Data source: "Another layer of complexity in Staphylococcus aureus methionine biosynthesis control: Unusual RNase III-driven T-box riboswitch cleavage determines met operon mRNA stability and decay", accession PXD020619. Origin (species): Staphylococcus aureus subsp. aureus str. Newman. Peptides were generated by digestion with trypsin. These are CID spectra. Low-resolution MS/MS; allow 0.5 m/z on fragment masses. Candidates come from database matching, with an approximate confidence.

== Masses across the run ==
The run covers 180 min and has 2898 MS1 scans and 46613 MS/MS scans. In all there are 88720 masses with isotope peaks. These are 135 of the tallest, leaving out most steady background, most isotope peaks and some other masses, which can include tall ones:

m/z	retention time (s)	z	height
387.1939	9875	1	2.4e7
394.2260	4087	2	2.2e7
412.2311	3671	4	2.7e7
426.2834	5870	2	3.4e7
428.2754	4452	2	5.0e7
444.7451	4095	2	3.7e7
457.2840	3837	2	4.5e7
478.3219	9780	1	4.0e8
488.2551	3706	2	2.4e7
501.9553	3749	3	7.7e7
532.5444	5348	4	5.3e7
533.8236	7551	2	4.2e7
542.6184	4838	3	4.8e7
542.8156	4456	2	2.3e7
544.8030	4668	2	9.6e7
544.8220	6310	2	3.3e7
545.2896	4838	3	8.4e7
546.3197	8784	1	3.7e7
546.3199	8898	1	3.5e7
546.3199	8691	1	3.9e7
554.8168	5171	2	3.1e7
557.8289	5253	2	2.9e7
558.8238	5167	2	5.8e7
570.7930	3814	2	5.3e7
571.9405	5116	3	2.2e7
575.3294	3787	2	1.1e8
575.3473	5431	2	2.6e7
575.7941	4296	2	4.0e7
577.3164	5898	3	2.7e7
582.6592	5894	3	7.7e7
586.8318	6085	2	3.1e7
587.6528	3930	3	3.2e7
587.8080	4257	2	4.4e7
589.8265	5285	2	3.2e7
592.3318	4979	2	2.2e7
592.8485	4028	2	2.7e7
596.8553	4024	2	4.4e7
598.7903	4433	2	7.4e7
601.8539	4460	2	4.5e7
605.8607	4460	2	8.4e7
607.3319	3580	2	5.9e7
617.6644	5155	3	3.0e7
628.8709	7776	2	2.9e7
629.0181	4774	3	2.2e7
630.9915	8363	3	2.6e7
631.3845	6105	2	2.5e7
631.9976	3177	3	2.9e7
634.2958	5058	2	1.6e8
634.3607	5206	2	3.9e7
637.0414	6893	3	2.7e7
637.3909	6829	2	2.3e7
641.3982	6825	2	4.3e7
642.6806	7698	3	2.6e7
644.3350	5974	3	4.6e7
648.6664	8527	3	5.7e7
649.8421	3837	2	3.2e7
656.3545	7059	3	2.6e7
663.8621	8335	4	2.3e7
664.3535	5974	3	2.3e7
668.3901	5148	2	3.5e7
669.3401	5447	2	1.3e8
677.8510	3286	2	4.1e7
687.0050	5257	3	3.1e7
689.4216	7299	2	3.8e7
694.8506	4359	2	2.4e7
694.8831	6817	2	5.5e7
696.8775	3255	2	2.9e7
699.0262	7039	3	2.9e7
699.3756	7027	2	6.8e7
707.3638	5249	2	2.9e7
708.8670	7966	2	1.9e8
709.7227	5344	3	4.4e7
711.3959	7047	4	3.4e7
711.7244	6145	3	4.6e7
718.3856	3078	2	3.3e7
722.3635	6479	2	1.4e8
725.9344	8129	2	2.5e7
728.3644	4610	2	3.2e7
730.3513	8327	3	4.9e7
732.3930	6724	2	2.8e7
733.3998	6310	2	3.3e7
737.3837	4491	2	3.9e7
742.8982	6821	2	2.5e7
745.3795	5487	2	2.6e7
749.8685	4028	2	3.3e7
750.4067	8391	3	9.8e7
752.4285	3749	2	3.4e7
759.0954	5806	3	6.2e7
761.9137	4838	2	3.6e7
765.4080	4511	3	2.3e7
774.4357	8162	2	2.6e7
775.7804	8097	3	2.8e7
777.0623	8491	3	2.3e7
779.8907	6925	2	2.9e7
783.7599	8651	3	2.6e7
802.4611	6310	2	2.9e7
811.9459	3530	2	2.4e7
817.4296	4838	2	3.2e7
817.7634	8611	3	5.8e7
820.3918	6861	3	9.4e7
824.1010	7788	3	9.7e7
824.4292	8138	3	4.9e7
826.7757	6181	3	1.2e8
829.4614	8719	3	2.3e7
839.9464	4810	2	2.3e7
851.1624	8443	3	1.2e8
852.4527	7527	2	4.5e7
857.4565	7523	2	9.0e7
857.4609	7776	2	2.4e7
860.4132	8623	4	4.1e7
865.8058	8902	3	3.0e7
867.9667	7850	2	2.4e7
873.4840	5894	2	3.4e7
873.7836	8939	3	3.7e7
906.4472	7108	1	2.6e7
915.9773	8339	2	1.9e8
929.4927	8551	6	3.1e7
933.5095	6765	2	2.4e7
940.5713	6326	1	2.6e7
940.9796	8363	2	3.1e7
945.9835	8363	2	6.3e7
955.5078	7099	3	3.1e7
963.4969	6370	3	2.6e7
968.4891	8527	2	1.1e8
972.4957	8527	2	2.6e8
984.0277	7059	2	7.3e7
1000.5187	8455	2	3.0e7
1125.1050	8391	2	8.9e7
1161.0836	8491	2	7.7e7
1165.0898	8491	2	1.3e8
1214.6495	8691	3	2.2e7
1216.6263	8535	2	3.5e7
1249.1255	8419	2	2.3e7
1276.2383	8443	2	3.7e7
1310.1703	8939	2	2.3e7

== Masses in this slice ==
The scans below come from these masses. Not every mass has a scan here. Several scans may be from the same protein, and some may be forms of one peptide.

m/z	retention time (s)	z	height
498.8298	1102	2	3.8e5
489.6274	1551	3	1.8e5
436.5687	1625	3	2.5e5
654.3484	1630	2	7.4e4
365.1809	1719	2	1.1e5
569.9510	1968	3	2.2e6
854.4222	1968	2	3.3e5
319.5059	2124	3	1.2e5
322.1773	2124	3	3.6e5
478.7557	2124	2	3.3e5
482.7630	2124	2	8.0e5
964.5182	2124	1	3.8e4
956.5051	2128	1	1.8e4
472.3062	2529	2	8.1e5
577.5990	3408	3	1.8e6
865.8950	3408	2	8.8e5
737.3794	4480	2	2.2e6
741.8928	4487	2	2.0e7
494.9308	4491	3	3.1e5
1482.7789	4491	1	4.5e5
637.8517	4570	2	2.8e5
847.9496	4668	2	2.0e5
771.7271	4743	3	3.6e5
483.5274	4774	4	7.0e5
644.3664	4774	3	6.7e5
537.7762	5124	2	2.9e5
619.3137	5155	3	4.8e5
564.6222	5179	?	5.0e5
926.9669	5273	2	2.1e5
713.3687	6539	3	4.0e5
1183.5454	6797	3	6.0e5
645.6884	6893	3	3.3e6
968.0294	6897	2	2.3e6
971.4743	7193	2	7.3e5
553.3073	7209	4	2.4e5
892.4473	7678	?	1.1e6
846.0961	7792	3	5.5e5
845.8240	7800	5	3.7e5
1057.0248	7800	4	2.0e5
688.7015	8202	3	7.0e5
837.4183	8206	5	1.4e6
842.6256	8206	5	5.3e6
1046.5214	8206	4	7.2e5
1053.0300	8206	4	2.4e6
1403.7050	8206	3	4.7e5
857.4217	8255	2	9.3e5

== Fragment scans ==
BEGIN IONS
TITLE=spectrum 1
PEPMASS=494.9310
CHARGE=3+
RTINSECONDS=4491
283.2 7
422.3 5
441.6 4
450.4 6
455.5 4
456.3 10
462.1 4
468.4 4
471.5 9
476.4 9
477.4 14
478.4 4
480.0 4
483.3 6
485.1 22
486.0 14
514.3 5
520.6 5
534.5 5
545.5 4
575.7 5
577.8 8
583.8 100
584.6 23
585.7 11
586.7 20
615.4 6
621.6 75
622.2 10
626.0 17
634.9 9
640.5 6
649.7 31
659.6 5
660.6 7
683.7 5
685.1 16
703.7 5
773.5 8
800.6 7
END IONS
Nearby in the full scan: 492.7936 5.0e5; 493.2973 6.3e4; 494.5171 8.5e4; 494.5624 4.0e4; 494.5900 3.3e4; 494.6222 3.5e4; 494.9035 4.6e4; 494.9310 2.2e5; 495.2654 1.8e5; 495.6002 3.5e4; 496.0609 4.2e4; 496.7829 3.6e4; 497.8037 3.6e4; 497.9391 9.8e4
Peak annotations:
y4 456.3
y12++ 634.9
b6 615.4
b8 +GQ 800.6
b9++ +V 450.4
b13++ 649.7
y12-H2O++ 626.0
b5-H2O 468.4
Peptide matches:
#1 TLDGVEGQVQGITR(+10) [very strong, 99%]
Source protein: UPF0478 protein SAV1739 (SAV1739, Q99TC5)

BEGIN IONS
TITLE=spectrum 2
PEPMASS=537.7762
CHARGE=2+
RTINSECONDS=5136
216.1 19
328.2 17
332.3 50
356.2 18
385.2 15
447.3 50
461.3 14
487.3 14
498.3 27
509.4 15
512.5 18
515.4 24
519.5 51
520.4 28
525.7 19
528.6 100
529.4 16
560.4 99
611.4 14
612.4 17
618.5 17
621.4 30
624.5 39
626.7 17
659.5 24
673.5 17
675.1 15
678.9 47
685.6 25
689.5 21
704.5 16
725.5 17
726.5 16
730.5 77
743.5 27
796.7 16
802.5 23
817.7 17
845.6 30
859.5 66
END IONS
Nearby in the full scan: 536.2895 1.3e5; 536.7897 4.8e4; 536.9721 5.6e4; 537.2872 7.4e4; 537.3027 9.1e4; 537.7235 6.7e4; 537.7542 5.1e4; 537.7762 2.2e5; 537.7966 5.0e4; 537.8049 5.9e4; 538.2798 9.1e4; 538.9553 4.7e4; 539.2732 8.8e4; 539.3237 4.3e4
Peak annotations:
y2 +FR(+10) 332.3
y3 +D 447.3
y4 +L 560.4
y5 +L 673.5
y6 +G 730.5
y7 +E 859.5
b2 +TN 216.1
b5 +EGL 515.4
b7 +LD 743.5
b3-NH3 328.2
b4-NH3 385.2
b5-NH3 498.3
b6-NH3 611.4
b7-H2O 725.5
y8++ or a5 487.3
p-H2O++ 528.6
Peptide matches:
#1 TNEGLLDFR(+10) [very strong, 99%]
Source protein: succinate dehydrogenase (sdhA, A0A0H3K851)

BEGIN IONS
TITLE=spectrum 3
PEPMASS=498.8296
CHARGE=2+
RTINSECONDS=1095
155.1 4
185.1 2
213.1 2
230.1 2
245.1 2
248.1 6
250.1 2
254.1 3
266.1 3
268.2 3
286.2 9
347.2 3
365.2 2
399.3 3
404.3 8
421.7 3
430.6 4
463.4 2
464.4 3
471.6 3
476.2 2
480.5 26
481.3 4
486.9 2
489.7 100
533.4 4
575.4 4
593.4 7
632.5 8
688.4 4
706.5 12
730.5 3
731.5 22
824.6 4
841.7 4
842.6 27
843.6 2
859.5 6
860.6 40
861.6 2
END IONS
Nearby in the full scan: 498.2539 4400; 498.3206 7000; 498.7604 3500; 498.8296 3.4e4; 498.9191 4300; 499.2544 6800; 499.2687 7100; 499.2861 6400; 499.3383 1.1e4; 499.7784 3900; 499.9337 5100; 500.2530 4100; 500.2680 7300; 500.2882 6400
Peak annotations:
y1 +K(+8) 155.1
y3 +LK(+8) 404.3
y4 +E 533.4
y5 +V 632.5
y6 +V 731.5
y7 +E 860.6
b2 +K(+8)E 266.1
b3 +V 365.2
b4 +V 464.4
b5 +E 593.4
b6 +L 706.5
b7 +K(+8) 842.6
b2-H2O 248.1
b3-H2O 347.2
b5-H2O 575.4
b6-H2O 688.4
b7-H2O 824.6
p-H2O++ 489.7
y7 M+1 861.6
Peptide matches:
#1 K(+8)EVVELK(+8)K(+8) [very strong, 99%]
Source protein: Small ribosomal subunit protein uS2 (rpsB, A6QGF6)

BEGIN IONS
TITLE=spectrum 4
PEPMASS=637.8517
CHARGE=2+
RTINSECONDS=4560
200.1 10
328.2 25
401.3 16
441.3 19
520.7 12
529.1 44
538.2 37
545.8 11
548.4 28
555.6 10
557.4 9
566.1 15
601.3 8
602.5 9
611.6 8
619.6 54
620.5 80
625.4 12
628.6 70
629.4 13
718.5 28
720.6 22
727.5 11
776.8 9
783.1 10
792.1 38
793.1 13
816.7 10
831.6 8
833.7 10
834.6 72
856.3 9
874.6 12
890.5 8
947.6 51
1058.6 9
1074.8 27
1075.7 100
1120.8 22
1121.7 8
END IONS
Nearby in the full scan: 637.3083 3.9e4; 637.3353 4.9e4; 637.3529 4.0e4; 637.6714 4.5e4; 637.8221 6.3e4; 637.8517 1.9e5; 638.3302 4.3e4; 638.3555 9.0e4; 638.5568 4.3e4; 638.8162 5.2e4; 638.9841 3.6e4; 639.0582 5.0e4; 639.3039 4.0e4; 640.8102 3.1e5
Peak annotations:
y3 +FVK(+8) 401.3
y4 +F 548.4
y5 +A 619.6
y6 +T 720.6
y7 +N 834.6
y8 +I 947.6
y9 +Q 1075.7
b2 +AQ 200.1
b3 +Q 328.2
b4 +I 441.3
b7 +NTA 727.5
b8 +F 874.6
b10 +FV 1120.8
y9-NH3 1058.6
y5-NH3 or y10++ 602.5
p-H2O++ 628.6
b10 M+1 1121.7
Peptide matches:
#1 AQQINTAFFVK(+8) [very strong, 99%]
Source protein: Uncharacterized protein (NWMN_0947, A0A0H3K7Y9)

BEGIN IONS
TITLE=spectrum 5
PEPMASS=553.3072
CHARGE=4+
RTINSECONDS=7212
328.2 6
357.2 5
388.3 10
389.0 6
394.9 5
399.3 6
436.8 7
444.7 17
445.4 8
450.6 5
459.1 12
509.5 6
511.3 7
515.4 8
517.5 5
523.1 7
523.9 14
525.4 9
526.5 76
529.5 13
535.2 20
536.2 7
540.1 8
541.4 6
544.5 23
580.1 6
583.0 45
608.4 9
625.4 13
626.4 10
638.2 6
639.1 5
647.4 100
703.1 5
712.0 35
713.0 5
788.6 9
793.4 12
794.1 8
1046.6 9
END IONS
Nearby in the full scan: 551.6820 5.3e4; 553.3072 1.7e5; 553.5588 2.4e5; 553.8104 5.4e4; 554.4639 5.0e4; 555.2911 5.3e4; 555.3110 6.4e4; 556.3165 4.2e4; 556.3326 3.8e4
Peak annotations:
y6++ 388.3
y8++ +YI 526.5
y9++ +I 583.0
y10++ +E 647.4
y11++ +E 712.0
y12++ +Y 793.4
y12+++ 529.5
b4 511.3
b5 +N 625.4
b6 +Y 788.6
b6++ 394.9
b7++ +E 459.1
b8 +E 1046.6
b8++ 523.9
y11-H2O++ 703.1
b5-NH3 608.4
Peptide matches:
#1 K(+8)FNLNYEEIYILNHILR(+10) [very strong, 99%]
Source protein: HTH-type transcriptional regulator SarR (sarR, Q7A2M3)

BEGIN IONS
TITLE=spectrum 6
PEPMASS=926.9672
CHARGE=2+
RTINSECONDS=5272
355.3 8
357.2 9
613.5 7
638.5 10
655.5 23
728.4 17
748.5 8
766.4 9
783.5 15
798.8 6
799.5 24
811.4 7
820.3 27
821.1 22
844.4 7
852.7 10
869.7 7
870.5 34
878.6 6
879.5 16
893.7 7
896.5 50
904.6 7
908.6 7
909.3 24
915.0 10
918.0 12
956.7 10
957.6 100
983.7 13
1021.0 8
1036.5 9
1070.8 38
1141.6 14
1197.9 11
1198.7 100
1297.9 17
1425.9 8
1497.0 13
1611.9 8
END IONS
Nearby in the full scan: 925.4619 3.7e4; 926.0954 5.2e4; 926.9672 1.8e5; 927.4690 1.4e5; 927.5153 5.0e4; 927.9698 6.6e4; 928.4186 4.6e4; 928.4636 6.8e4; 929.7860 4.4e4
Peak annotations:
y3 +IGR(+10) 355.3
y5 +EE 613.5
y6 +D 728.4
y7 +A 799.5
y8 +A 870.5
y9 +S 957.6
y10 +I 1070.8
y11 +A 1141.6
y12 +G 1198.7
y13 +V 1297.9
y14 +Q 1425.9
y15 +A 1497.0
b3 +NEI 357.2
b6 +AQV 655.5
b8 +GA 783.5
b9 +I 896.5
b10 +S 983.7
b16 1611.9
y8-H2O 852.7
b6-NH3 638.5
b8-NH3 766.4
b9-H2O 878.6
b9-NH3 879.5
b11-H2O 1036.5
p-H2O++ 918.0
Peptide matches:
#1 NEIAQVGAISAADEEIGR(+10) [very strong, 99%]
Source protein: Chaperonin GroEL (groEL, A6QIM7)

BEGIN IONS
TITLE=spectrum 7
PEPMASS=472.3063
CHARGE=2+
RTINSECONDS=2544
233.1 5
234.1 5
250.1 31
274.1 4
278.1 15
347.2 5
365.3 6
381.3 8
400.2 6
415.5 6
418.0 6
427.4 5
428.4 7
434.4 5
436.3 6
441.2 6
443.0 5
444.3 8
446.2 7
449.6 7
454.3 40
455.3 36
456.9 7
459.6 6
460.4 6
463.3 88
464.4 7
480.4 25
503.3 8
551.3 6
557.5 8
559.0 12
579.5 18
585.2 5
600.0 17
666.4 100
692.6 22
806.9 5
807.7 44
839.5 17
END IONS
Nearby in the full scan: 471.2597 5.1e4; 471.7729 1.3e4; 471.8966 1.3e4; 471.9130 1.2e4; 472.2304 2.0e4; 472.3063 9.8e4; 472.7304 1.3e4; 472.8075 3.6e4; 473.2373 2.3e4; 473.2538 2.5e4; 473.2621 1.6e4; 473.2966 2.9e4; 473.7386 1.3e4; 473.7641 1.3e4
Peak annotations: -
Peptide matches: no confident match

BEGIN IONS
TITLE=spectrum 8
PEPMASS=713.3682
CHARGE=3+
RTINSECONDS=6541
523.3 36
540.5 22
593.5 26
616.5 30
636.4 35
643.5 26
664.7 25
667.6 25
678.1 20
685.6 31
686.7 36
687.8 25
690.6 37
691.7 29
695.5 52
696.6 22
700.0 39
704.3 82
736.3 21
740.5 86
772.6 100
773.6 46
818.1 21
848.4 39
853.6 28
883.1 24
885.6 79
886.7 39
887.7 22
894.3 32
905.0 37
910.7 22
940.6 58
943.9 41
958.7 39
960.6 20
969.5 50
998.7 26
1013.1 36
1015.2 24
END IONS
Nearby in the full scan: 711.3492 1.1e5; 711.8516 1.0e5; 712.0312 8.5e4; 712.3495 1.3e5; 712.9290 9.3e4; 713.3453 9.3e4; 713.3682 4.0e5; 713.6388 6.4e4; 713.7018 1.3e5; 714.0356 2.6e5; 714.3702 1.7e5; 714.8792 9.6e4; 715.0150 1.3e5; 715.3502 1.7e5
Peak annotations:
y5 593.5
y6 +F 740.5
y7 +L 853.6
y8 +G 910.7
y14++ 848.4
y15++ +I 905.0
y16++ +E 969.5
y17++ +S 1013.1
b11++ 643.5
b12++ +L 700.0
b16++ 943.9
y16-H2O++ 960.6
Peptide matches:
#1 ISEIEK(+8)M(ox)EEDGLFEVLPK(+8) [very strong, 99%]
Source protein: Small ribosomal subunit protein uS2 (rpsB, A6QGF6)

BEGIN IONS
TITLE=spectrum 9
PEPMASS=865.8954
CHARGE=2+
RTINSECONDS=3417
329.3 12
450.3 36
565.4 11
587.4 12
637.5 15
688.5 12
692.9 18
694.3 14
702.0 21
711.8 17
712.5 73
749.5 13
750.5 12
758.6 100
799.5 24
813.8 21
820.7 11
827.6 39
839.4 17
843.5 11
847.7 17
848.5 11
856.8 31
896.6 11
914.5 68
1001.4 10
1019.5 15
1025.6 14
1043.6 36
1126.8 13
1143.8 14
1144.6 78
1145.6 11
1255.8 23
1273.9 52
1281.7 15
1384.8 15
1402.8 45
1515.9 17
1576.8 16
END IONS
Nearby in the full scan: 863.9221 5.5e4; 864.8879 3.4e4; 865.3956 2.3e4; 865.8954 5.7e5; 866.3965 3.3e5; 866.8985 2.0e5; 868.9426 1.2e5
Peak annotations:
y3 +R(+10)EK(+8) 450.3
y4 +D 565.4
y5 +F 712.5
y6 +D 827.6
y7 +S 914.5
y8 +E 1043.6
y9 +T 1144.6
y10 +E 1273.9
y10++ 637.5
y11 +E 1402.8
y11++ 702.0
y12 +I 1515.9
y12++ 758.6
b3 +SQI 329.3
b5 +EE 587.4
b6 +T 688.5
b9 +ESD 1019.5
b11 +FD 1281.7
b13 +R(+10)E 1576.8
y7-H2O 896.6
y8-H2O 1025.6
y10-H2O 1255.8
y11-H2O 1384.8
y11-H2O++ 692.9
y12-H2O++ 749.5
y13-H2O++ 813.8
b7-H2O 799.5
p-H2O++ 856.8
y9 M+1 1145.6
Peptide matches:
#1 SQIEETESDFDR(+10)EK(+8) [very strong, 99%]
Source protein: Chaperonin GroEL (groEL, A6QIM7)

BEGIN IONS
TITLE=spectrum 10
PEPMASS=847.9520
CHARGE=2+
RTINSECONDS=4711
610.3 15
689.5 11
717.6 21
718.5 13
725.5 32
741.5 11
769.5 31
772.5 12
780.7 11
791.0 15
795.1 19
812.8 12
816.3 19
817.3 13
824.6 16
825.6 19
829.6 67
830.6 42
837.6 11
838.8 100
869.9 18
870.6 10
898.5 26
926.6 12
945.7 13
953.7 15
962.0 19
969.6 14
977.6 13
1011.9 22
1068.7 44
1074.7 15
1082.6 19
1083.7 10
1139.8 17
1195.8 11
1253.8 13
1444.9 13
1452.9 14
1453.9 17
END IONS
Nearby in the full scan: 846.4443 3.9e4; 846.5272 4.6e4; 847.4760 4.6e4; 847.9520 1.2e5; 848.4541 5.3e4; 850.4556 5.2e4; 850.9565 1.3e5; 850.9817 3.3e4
Peak annotations:
y7 769.5
y8 +E 898.5
y9 +L 1011.9
y10 +G 1068.7
y11 +A 1139.8
y12 +N 1253.8
y14 +AE 1453.9
b9 926.6
b6-NH3 610.3
p-H2O++ 838.8
Peptide matches:
#1 QIAENAGLEGSVIVER(+10) [strong, 90%]
Source protein: Chaperonin GroEL (groEL, A6QIM7)

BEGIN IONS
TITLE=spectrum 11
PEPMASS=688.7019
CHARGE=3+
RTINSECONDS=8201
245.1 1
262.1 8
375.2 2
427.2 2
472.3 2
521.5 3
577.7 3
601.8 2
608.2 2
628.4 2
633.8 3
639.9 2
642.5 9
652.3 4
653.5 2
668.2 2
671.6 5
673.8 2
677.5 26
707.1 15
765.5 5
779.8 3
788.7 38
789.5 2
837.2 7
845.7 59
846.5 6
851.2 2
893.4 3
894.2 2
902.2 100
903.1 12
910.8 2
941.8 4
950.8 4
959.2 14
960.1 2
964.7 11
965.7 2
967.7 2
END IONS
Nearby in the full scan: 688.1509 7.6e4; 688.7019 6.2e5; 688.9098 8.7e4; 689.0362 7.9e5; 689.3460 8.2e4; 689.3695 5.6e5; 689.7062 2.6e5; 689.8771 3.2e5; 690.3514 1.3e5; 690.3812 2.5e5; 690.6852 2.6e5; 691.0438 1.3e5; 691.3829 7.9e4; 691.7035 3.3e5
Peak annotations:
y6 765.5
y8++ +YI 521.5
y10++ +EI 642.5
y12++ +YE 788.7
y13++ +N 845.7
y14++ +L 902.2
y15++ +N 959.2
b2 +FN 262.1
b3 +L 375.2
b4-NH3 472.3
y11++ or b11++ 707.1
Peptide matches:
#1 FNLNYEEIYILNHILR [very strong, 99%]
Source protein: HTH-type transcriptional regulator SarR (sarR, Q7A2M3)

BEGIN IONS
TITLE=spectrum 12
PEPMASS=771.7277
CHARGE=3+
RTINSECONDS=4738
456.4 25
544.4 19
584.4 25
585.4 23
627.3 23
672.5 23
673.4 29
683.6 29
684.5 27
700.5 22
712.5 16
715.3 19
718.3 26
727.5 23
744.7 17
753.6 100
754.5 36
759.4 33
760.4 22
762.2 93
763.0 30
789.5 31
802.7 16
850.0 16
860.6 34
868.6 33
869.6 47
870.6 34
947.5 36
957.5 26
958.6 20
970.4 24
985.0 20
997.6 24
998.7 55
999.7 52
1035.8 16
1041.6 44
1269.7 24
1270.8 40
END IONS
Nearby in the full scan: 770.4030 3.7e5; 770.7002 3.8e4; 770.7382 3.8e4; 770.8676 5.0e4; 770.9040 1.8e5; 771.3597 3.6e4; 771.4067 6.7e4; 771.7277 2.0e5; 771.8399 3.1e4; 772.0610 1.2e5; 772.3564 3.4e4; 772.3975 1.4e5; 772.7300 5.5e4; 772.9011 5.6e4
Peak annotations:
y6 718.3
y7 +A 789.5
y8 +A 860.6
y9 +S 947.5
b12++ 627.3
b14++ +IS 727.5
b15++ +A 763.0
b19++ 985.0
b20++ +I 1041.6
y13-H2O 1269.7
Peptide matches:
#1 VENKNEIAQVGAISAADEEIGR [strong, 90%]
Source protein: Chaperonin GroEL (groEL, A6QIM7)

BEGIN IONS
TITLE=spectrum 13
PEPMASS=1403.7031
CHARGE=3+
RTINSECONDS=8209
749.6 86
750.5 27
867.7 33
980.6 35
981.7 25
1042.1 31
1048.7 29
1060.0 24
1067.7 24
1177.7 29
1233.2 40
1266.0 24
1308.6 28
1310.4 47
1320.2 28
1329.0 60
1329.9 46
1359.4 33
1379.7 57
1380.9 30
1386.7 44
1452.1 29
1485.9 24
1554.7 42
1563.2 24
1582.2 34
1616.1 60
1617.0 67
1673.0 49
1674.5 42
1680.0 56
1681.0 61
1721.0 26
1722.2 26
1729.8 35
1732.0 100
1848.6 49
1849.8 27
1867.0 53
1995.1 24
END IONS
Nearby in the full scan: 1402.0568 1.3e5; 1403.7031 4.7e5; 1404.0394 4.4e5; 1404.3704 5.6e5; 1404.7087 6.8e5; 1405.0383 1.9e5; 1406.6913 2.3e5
Peak annotations:
y5 749.6
y8 +IAD 1048.7
y9 +E 1177.7
y10 +M 1308.6
y11 +A 1379.7
y14 +SNV 1680.0
y22++ 1329.0
b8 867.7
b9 +I 980.6
b10 +S 1067.7
b22++ 1266.0
y26-H2O++ or y26-NH3++ 1563.2
y5 M+1 750.5
b9 M+1 981.7
y11 M+1 1380.9
y14 M+1 1681.0
Peptide matches:
#1 VTNSITHNISQNEDK(+8)ISQVVQWSNVAMEIADK(+8)WQNR(+10) [strong, 90%]
Source protein: UPF0478 protein SAV1739 (SAV1739, Q99TC5)

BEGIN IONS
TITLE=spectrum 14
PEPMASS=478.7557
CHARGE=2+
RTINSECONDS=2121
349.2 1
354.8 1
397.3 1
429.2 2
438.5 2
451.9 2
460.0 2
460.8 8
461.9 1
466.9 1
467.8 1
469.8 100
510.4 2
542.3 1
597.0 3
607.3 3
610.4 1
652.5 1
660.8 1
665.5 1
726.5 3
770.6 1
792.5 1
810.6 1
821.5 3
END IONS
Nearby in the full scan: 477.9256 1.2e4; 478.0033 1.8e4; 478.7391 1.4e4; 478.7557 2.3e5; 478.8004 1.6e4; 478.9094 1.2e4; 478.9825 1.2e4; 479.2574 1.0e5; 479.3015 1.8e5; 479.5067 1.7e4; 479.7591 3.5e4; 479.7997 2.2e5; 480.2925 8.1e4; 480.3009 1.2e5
Peak annotations:
y4 510.4
y6 +TD 726.5
y5-H2O 607.3
p-H2O++ 469.8
Peptide matches:
#1 ETTDLLHK [very strong, 98%]
Source protein: UPF0478 protein SAV1739 (SAV1739, Q99TC5)

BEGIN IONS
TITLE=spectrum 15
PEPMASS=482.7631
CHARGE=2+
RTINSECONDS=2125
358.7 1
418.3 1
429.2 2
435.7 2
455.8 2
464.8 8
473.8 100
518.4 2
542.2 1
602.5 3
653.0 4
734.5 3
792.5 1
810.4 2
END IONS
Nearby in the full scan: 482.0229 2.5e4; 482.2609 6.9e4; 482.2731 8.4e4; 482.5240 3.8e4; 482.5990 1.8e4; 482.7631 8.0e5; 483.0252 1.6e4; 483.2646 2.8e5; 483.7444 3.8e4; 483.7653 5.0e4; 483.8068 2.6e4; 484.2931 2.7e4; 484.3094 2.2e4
Peak annotations:
y6 734.5
b7 810.4
p-H2O++ 473.8
Peptide matches:
#1 ETTDLLHK(+8) [strong, 95%]
Source protein: UPF0478 protein SAV1739 (SAV1739, Q99TC5)

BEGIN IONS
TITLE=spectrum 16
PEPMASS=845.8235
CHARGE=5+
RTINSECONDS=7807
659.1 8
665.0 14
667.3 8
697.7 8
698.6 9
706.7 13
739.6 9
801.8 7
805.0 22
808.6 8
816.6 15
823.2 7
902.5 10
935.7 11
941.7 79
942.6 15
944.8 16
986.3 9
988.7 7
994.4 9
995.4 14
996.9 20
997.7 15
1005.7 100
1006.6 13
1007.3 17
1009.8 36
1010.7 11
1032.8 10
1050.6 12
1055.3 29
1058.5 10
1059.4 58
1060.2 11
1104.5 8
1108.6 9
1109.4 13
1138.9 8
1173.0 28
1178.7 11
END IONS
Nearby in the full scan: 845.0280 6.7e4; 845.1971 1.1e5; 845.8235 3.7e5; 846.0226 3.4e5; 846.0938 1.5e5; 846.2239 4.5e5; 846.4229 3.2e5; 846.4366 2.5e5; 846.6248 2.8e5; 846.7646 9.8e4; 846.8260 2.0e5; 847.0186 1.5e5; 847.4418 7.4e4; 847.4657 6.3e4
Peak annotations:
y11++ 698.6
y13++ +NV 805.0
y15++ +WS 941.7
y16++ +Q 1005.7
y17++ +V 1055.3
y18++ +V 1104.5
y20+++ +SQ 808.6
b18++ 1009.8
b19++ +V 1059.4
b20++ +V 1108.6
b21++ +Q 1173.0
Peptide matches:
#1 VTNSITHNISQNEDK(+8)ISQVVQWSNVAM(ox)EIADK(+8)WQNR(+10) [strong, 90%]
Source protein: UPF0478 protein SAV1739 (SAV1739, Q99TC5)

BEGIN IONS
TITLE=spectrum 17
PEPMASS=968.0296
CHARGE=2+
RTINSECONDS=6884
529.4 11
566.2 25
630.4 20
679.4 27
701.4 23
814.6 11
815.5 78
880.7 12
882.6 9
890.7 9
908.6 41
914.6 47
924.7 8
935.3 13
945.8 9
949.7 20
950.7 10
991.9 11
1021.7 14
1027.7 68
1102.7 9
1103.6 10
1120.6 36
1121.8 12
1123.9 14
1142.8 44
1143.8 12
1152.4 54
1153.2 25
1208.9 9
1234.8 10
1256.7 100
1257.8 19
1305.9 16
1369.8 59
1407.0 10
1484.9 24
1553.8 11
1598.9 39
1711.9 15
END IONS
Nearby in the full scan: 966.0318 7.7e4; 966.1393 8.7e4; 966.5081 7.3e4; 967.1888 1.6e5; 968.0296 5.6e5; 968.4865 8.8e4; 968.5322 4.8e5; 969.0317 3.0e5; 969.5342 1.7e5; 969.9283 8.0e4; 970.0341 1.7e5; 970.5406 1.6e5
Peak annotations:
y4 529.4
y5 +T 630.4
y6 +A 701.4
y7 +N 815.5
y8 +V 914.6
y9 +L 1027.7
y10 +D 1142.8
y11 +N 1256.7
y12 +I 1369.8
y13 +D 1484.9
y14 +N 1598.9
y15 +I 1711.9
y16++ +K(+8) 924.7
b6 679.4
b8 +ND 908.6
b9 +L 1021.7
b10 +V 1120.6
b11 +N 1234.8
b12 +A 1305.9
b14 +TF 1553.8
b10-H2O 1102.7
b10-NH3 1103.6
b10 M+1 1121.8
y10 M+1 1143.8
y11 M+1 1257.8
Peptide matches:
#1 SK(+8)INDINDLVNATFQVK(+8) [very strong, 99%]
Source protein: HTH-type transcriptional regulator SarR (sarR, Q7A2M3)

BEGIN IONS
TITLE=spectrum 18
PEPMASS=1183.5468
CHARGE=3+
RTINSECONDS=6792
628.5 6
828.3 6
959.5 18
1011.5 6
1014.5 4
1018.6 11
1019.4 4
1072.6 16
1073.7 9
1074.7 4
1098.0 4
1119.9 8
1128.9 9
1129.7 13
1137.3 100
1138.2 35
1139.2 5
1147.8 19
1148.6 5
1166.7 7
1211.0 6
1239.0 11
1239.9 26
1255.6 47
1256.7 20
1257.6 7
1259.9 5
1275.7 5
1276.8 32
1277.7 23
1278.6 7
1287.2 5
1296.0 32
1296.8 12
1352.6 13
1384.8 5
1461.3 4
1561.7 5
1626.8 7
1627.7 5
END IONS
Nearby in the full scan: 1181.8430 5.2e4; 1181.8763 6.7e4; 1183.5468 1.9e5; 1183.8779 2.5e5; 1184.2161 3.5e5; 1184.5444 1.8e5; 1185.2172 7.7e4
Peak annotations:
y7 828.3
y9 +GE 1014.5
y12 +PGS 1255.6
y13 +E 1384.8
y16 +GGQ 1626.8
y21++ 1137.3
y23++ +GF 1239.0
y24++ +L 1296.0
b8 959.5
b9 +L 1072.6
b10 +G 1129.7
b11 +F 1276.8
b20++ 1147.8
b27++ 1461.3
b9 M+1 1073.7
y12 M+1 1256.7
b11 M+1 1277.7
y16 M+1 1627.7
Peptide matches:
#1 YK(+8)DQGFVILGFPC(cam)NQFGGQEPGSGEEAAQNC(cam)K(+8) [strong, 90%]
Source protein: Glutathione peroxidase homolog BsaA (bsaA, P64290)

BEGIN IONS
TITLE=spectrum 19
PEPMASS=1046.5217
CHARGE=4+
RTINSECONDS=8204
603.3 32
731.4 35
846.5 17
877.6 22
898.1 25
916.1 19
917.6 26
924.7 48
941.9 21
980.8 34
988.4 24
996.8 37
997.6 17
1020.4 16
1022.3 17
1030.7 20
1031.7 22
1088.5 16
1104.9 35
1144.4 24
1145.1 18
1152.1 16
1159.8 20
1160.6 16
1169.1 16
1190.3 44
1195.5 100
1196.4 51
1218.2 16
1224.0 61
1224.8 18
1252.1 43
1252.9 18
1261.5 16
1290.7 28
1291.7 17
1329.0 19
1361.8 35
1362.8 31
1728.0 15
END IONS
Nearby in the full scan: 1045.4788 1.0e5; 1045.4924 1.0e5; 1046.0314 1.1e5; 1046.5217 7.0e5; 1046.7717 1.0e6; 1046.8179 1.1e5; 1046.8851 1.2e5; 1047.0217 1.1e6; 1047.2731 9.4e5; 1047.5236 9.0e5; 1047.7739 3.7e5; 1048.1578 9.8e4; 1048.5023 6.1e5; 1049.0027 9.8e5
Peak annotations:
y4 603.3
y5 +K 731.4
y6 +D 846.5
y7 +A 917.6
y8 +I 1030.7
y10 +ME 1290.7
y11 +A 1361.8
y15++ 924.7
y20++ 1195.5
y21++ +I 1252.1
y22+++ +K 877.6
y23+++ +D 916.1
y29+++ 1144.4
y30+++ +H 1190.3
y31+++ +T 1224.0
b9 980.8
b16++ 898.1
b20++ 1104.9
b21++ +Q 1169.1
b17++ or b25+++ 941.9
y9 or b21-H2O++ 1159.8
y32+++ or b22++ 1261.5
y10 M+1 1291.7
y11 M+1 1362.8
Peptide matches:
#1 VTNSITHNISQNEDKISQVVQWSNVAMEIADKWQNR [very strong, 99%]
Source protein: UPF0478 protein SAV1739 (SAV1739, Q99TC5)

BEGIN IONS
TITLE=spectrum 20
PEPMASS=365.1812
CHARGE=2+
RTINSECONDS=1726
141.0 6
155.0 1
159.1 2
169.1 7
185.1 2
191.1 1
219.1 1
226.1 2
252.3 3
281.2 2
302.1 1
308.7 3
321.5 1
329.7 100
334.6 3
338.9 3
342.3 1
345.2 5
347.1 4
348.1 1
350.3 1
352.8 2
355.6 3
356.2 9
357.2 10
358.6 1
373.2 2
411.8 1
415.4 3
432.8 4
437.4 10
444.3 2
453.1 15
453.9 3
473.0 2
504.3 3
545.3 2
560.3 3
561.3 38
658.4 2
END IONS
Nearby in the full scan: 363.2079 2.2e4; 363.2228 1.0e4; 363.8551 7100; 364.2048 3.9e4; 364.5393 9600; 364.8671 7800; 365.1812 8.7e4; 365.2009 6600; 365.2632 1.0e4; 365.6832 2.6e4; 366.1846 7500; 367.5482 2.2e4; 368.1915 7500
Peak annotations:
y1 +R(+10) 185.1
y3 +GD 357.2
y4 +F 504.3
y5 +G 561.3
y6 +P 658.4
y6++ 329.7
b2 +AP 169.1
a4 345.2
p-H2O++ 356.2
Peptide matches:
#1 APGFGDR(+10) [very strong, 99%]
Source protein: Chaperonin GroEL (groEL, A6QIM7)

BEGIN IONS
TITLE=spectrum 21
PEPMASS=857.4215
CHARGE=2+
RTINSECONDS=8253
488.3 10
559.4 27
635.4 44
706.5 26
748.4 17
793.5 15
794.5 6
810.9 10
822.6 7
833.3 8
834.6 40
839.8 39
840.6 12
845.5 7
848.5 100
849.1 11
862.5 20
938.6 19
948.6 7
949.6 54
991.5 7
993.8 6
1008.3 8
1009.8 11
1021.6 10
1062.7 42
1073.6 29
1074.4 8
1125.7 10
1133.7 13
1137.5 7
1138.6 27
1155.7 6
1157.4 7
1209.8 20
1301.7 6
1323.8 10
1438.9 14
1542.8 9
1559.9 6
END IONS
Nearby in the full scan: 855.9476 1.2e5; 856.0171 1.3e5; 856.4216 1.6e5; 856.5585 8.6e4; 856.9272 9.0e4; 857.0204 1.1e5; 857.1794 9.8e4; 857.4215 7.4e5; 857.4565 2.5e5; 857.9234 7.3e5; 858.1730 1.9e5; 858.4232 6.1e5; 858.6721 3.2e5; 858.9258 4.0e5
Peak annotations:
y4 559.4
y5 +F 706.5
y6 +Q 834.6
y7 +D 949.6
y8 +L 1062.7
y9 +F 1209.8
y10 +N 1323.8
y11 +D 1438.9
y12++ +F 793.5
b9 1155.7
b12 +YQI 1559.9
b4-NH3 488.3
b5-NH3 635.4
b6-NH3 748.4
b7-H2O 862.5
b8-NH3 991.5
b9-H2O 1137.5
b9-NH3 1138.6
b10-NH3 1301.7
b12-NH3 1542.8
p-H2O++ 848.5
Peptide matches:
#1 QFDNFLDQFYQIK(+8) [very strong, 99%]
Source protein: Uncharacterized protein (NWMN_2250, A0A0H3KER0)

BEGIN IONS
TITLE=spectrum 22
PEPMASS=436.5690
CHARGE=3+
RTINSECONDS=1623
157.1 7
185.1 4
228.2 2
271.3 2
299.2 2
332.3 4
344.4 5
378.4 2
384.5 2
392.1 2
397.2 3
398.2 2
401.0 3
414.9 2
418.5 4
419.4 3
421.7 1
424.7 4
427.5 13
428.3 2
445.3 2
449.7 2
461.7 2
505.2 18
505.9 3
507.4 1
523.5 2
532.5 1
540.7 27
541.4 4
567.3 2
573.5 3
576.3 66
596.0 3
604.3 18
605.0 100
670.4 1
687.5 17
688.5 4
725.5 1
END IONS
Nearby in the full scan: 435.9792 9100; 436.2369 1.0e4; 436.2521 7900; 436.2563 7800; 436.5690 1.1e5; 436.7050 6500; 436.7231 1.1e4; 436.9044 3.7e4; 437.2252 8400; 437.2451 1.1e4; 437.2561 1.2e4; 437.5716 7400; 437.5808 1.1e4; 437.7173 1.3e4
Peak annotations:
y1 +R(+10) 185.1
y6++ 397.2
y7++ +E 461.7
y8++ +S 505.2
y9++ +A 540.7
y10++ +A 576.3
y11++ +G 605.0
b2 +VG 157.1
b3 +A 228.2
Peptide matches:
#1 VGAASETELK(+8)ER(+10) [very strong, 99%]
Source protein: Chaperonin GroEL (groEL, A6QIM7)

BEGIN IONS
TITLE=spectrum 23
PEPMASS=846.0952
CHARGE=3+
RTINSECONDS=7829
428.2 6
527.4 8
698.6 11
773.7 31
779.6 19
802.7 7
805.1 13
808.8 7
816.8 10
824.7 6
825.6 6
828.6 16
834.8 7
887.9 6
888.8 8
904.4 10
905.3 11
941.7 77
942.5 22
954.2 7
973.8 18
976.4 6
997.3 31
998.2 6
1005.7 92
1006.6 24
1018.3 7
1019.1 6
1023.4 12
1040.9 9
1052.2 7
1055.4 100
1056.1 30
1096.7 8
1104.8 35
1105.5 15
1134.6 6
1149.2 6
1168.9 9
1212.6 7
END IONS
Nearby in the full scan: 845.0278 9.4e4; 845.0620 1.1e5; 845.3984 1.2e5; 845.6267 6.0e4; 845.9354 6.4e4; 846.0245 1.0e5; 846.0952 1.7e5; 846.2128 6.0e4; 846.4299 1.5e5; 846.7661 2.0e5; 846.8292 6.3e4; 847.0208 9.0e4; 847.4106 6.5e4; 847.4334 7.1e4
Compared with scan 16, the neutral mass is about 1688.82 Da lighter. The peaks in common include scan 16's y11++, y13++, y15++, y16++ and y18++.
Peak annotations:
y11++ 698.6
y13++ +NV 805.1
y15++ +WS 941.7
y16++ +Q 1005.7
y18++ +VV 1104.8
y19++ +Q 1168.9
y19+++ 779.6
b4 428.2
b5 +V 527.4
b11 1212.6
y17++ or b18++ 1055.4
Peptide matches:
#1 ISQVVQWSNVAM(ox)EIADK(+8)WQNR(+10) [strong, 90%]
Source protein: UPF0478 protein SAV1739 (SAV1739, Q99TC5)

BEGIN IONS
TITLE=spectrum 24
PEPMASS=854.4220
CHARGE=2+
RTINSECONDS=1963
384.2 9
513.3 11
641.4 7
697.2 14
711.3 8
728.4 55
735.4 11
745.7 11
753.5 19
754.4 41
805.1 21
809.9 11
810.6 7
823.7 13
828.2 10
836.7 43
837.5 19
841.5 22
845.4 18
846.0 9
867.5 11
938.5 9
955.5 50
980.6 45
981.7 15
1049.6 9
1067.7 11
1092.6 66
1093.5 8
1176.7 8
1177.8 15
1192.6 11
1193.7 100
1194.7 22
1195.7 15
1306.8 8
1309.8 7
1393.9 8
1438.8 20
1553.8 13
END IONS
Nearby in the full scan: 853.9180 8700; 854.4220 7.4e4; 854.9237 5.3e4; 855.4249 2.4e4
Compared with scan 13, this peptide measures about 2501.26 Da lighter. The peaks in common include scan 13's b8, b9 and b10.
Peak annotations:
y4 513.3
y5 +Q 641.4
y6 +S 728.4
y7 +I 841.5
y8 +N 955.5
y9 +H 1092.6
y10 +T 1193.7
y11 +I 1306.8
y12 +S 1393.9
y13++ +N 754.4
y14++ +T 805.1
b7 753.5
b8 +N 867.5
b9 +I 980.6
b10 +S 1067.7
b11 +Q 1195.7
b12 +N 1309.8
b13 +E 1438.8
b14 +D 1553.8
y8-NH3 938.5
y10-NH3 1176.7
b4-H2O 384.2
b7-H2O 735.4
b10-H2O 1049.6
b11-H2O 1177.8
p-H2O++ 845.4
b9 M+1 981.7
y9 M+1 1093.5
y10 M+1 1194.7
Peptide matches:
#1 VTNSITHNISQNEDK(+8) [very strong, 99%]
Source protein: UPF0478 protein SAV1739 (SAV1739, Q99TC5)

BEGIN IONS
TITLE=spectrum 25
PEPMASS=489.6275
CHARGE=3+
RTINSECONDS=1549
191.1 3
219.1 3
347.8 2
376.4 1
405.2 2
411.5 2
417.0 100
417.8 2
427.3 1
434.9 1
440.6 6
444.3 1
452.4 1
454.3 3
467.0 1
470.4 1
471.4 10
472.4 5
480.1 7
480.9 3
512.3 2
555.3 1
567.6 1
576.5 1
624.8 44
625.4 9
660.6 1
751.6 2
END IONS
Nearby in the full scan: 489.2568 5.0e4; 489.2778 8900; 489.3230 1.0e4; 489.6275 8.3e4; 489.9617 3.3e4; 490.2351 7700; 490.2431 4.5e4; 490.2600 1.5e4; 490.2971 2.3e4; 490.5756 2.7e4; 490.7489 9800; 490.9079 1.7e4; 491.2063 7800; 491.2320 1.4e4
Peak annotations:
y10++ 624.8
y10+++ 417.0
b2 +FA 219.1
a2 191.1
Peptide matches:
#1 FAPQK(+8)K(+8)PVQIER(+10) [very strong, 99%]
Source protein: Glutathione peroxidase homolog BsaA (bsaA, P64290)

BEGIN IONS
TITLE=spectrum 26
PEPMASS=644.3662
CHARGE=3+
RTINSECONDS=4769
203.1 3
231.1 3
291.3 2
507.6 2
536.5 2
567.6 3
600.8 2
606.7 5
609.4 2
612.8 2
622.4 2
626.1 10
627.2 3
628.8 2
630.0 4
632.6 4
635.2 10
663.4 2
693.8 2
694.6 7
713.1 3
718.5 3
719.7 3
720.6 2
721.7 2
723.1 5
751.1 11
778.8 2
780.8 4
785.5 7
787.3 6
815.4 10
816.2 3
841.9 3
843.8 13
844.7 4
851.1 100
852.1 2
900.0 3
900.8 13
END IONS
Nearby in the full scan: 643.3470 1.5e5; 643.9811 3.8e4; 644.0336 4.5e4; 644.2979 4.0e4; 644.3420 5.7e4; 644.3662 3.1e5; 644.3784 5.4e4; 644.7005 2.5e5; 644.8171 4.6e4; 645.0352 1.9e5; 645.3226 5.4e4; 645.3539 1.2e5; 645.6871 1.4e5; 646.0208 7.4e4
Peak annotations:
y2 +K(+8)K(+8) 291.3
y5 +VTD 606.7
y6 +L 719.7
y10++ 630.0
y11++ +E 694.6
y12++ +L 751.1
y13++ +E 815.4
y14++ +A 851.1
y15++ +V 900.8
b2 +MV 231.1
b12++ 713.1
Peptide matches:
#1 MVAELER(+10)PYILVTDK(+8)K(+8) [very strong, 99%]
Source protein: Chaperonin GroEL (groEL, A6QIM7)

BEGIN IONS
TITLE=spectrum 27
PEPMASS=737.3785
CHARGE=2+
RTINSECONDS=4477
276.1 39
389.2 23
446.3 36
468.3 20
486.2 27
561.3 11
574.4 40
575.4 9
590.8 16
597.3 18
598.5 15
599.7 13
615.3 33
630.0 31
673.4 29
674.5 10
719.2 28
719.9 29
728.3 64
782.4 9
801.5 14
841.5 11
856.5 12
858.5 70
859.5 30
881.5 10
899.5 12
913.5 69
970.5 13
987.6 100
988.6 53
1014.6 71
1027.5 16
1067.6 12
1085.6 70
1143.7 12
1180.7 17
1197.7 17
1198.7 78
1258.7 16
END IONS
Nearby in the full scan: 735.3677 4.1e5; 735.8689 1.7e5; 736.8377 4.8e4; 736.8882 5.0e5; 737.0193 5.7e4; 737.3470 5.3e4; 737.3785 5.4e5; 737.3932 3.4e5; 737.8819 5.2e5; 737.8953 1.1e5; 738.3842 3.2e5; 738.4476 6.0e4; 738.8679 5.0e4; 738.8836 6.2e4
Peak annotations:
y2 +TR 276.1
y3 +I 389.2
y4 +G 446.3
y5 +Q 574.4
y6 +V 673.4
y7 +Q 801.5
y8 +G 858.5
y9 +E 987.6
y11 +GV 1143.7
y12 +D 1258.7
y12++ 630.0
b5 486.2
b6 +E 615.3
b9 +GQV 899.5
b10 +Q 1027.5
b12 +GI 1197.7
y8-NH3 841.5
y9-NH3 970.5
b5-H2O 468.3
b6-H2O 597.3
b8-H2O 782.4
b9-H2O 881.5
b11-NH3 1067.6
b12-NH3 1180.7
p-H2O++ 728.3
y5 M+1 575.4
y6 M+1 674.5
y8 M+1 859.5
y9 M+1 988.6
Peptide matches:
#1 TLDGVEGQVQGITR with an M+1 precursor [strong, 90%]
Source protein: UPF0478 protein SAV1739 (SAV1739, Q99TC5)

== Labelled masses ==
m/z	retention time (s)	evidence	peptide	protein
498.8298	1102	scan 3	K(+8)EVVELK(+8)K(+8)	rpsB
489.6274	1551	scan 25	FAPQK(+8)K(+8)PVQIER(+10)	bsaA
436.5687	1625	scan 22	VGAASETELK(+8)ER(+10)	groEL
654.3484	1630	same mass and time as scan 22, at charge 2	VGAASETELK(+8)ER(+10)	groEL
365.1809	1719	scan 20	APGFGDR(+10)	groEL
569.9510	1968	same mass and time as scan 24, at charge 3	VTNSITHNISQNEDK(+8)	SAV1739
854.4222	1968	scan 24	VTNSITHNISQNEDK(+8)	SAV1739
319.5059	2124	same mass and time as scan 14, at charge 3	ETTDLLHK	SAV1739
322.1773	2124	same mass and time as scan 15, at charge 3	ETTDLLHK(+8)	SAV1739
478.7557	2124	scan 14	ETTDLLHK	SAV1739
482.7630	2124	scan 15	ETTDLLHK(+8)	SAV1739
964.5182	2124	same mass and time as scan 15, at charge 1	ETTDLLHK(+8)	SAV1739
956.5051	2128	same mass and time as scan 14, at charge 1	ETTDLLHK	SAV1739
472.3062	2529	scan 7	unassigned	-
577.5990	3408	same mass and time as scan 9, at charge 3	SQIEETESDFDR(+10)EK(+8)	groEL
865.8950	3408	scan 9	SQIEETESDFDR(+10)EK(+8)	groEL
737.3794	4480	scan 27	TLDGVEGQVQGITR with an M+1 precursor	SAV1739
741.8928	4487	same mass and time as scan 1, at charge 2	TLDGVEGQVQGITR(+10)	SAV1739
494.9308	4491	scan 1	TLDGVEGQVQGITR(+10)	SAV1739
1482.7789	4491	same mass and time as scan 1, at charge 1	TLDGVEGQVQGITR(+10)	SAV1739
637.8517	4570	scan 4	AQQINTAFFVK(+8)	Uncharacterized protein (A0A0H3K7Y9)
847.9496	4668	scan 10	QIAENAGLEGSVIVER(+10)	groEL
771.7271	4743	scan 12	VENKNEIAQVGAISAADEEIGR	groEL
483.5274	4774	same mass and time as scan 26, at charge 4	MVAELER(+10)PYILVTDK(+8)K(+8)	groEL
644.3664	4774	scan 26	MVAELER(+10)PYILVTDK(+8)K(+8)	groEL
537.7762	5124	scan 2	TNEGLLDFR(+10)	sdhA
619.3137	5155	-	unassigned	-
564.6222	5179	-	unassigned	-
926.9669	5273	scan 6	NEIAQVGAISAADEEIGR(+10)	groEL
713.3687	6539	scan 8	ISEIEK(+8)M(ox)EEDGLFEVLPK(+8)	rpsB
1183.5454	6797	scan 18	YK(+8)DQGFVILGFPC(cam)NQFGGQEPGSGEEAAQNC(cam)K(+8)	bsaA
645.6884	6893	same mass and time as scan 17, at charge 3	SK(+8)INDINDLVNATFQVK(+8)	sarR
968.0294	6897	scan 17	SK(+8)INDINDLVNATFQVK(+8)	sarR
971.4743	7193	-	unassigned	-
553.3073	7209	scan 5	K(+8)FNLNYEEIYILNHILR(+10)	sarR
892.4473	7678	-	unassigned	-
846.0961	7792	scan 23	ISQVVQWSNVAM(ox)EIADK(+8)WQNR(+10)	SAV1739
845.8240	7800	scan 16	VTNSITHNISQNEDK(+8)ISQVVQWSNVAM(ox)EIADK(+8)WQNR(+10)	SAV1739
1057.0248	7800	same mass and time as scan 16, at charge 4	VTNSITHNISQNEDK(+8)ISQVVQWSNVAM(ox)EIADK(+8)WQNR(+10)	SAV1739
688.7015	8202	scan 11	FNLNYEEIYILNHILR	sarR
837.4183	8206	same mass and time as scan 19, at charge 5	VTNSITHNISQNEDKISQVVQWSNVAMEIADKWQNR	SAV1739
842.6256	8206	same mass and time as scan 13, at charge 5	VTNSITHNISQNEDK(+8)ISQVVQWSNVAMEIADK(+8)WQNR(+10)	SAV1739
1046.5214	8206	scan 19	VTNSITHNISQNEDKISQVVQWSNVAMEIADKWQNR	SAV1739
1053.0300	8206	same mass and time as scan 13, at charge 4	VTNSITHNISQNEDK(+8)ISQVVQWSNVAMEIADK(+8)WQNR(+10)	SAV1739
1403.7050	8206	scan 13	VTNSITHNISQNEDK(+8)ISQVVQWSNVAMEIADK(+8)WQNR(+10)	SAV1739
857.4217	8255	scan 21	QFDNFLDQFYQIK(+8)	Uncharacterized protein (A0A0H3KER0)

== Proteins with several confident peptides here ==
- Scans 1, 13, 14, 15, 16, 19, 23, 24 and 27: 5 peptides of UPF0478 protein SAV1739 (SAV1739, Q99TC5). These scans cover residues 40-61 and 100-135 of its 163 residues.
- Scans 3 and 8: 2 peptides of Small ribosomal subunit protein uS2 (rpsB, A6QGF6). These scans cover residues 114-139 of its 255 residues.
- Scans 5, 11 and 17: 3 peptides of HTH-type transcriptional regulator SarR (sarR, Q7A2M3). These scans cover residues 2-18 and 27-43 of its 115 residues.
- Scans 6, 9, 10, 12, 20, 22 and 26: 7 peptides of Chaperonin GroEL (groEL, A6QIM7). These scans cover residues 137-158, 209-224, 276-282, 349-362, 379-390 and 450-465 of its 538 residues.
- Scans 18 and 25: 2 peptides of Glutathione peroxidase homolog BsaA (bsaA, P64290). These scans cover residues 52-83 and 141-152 of its 158 residues.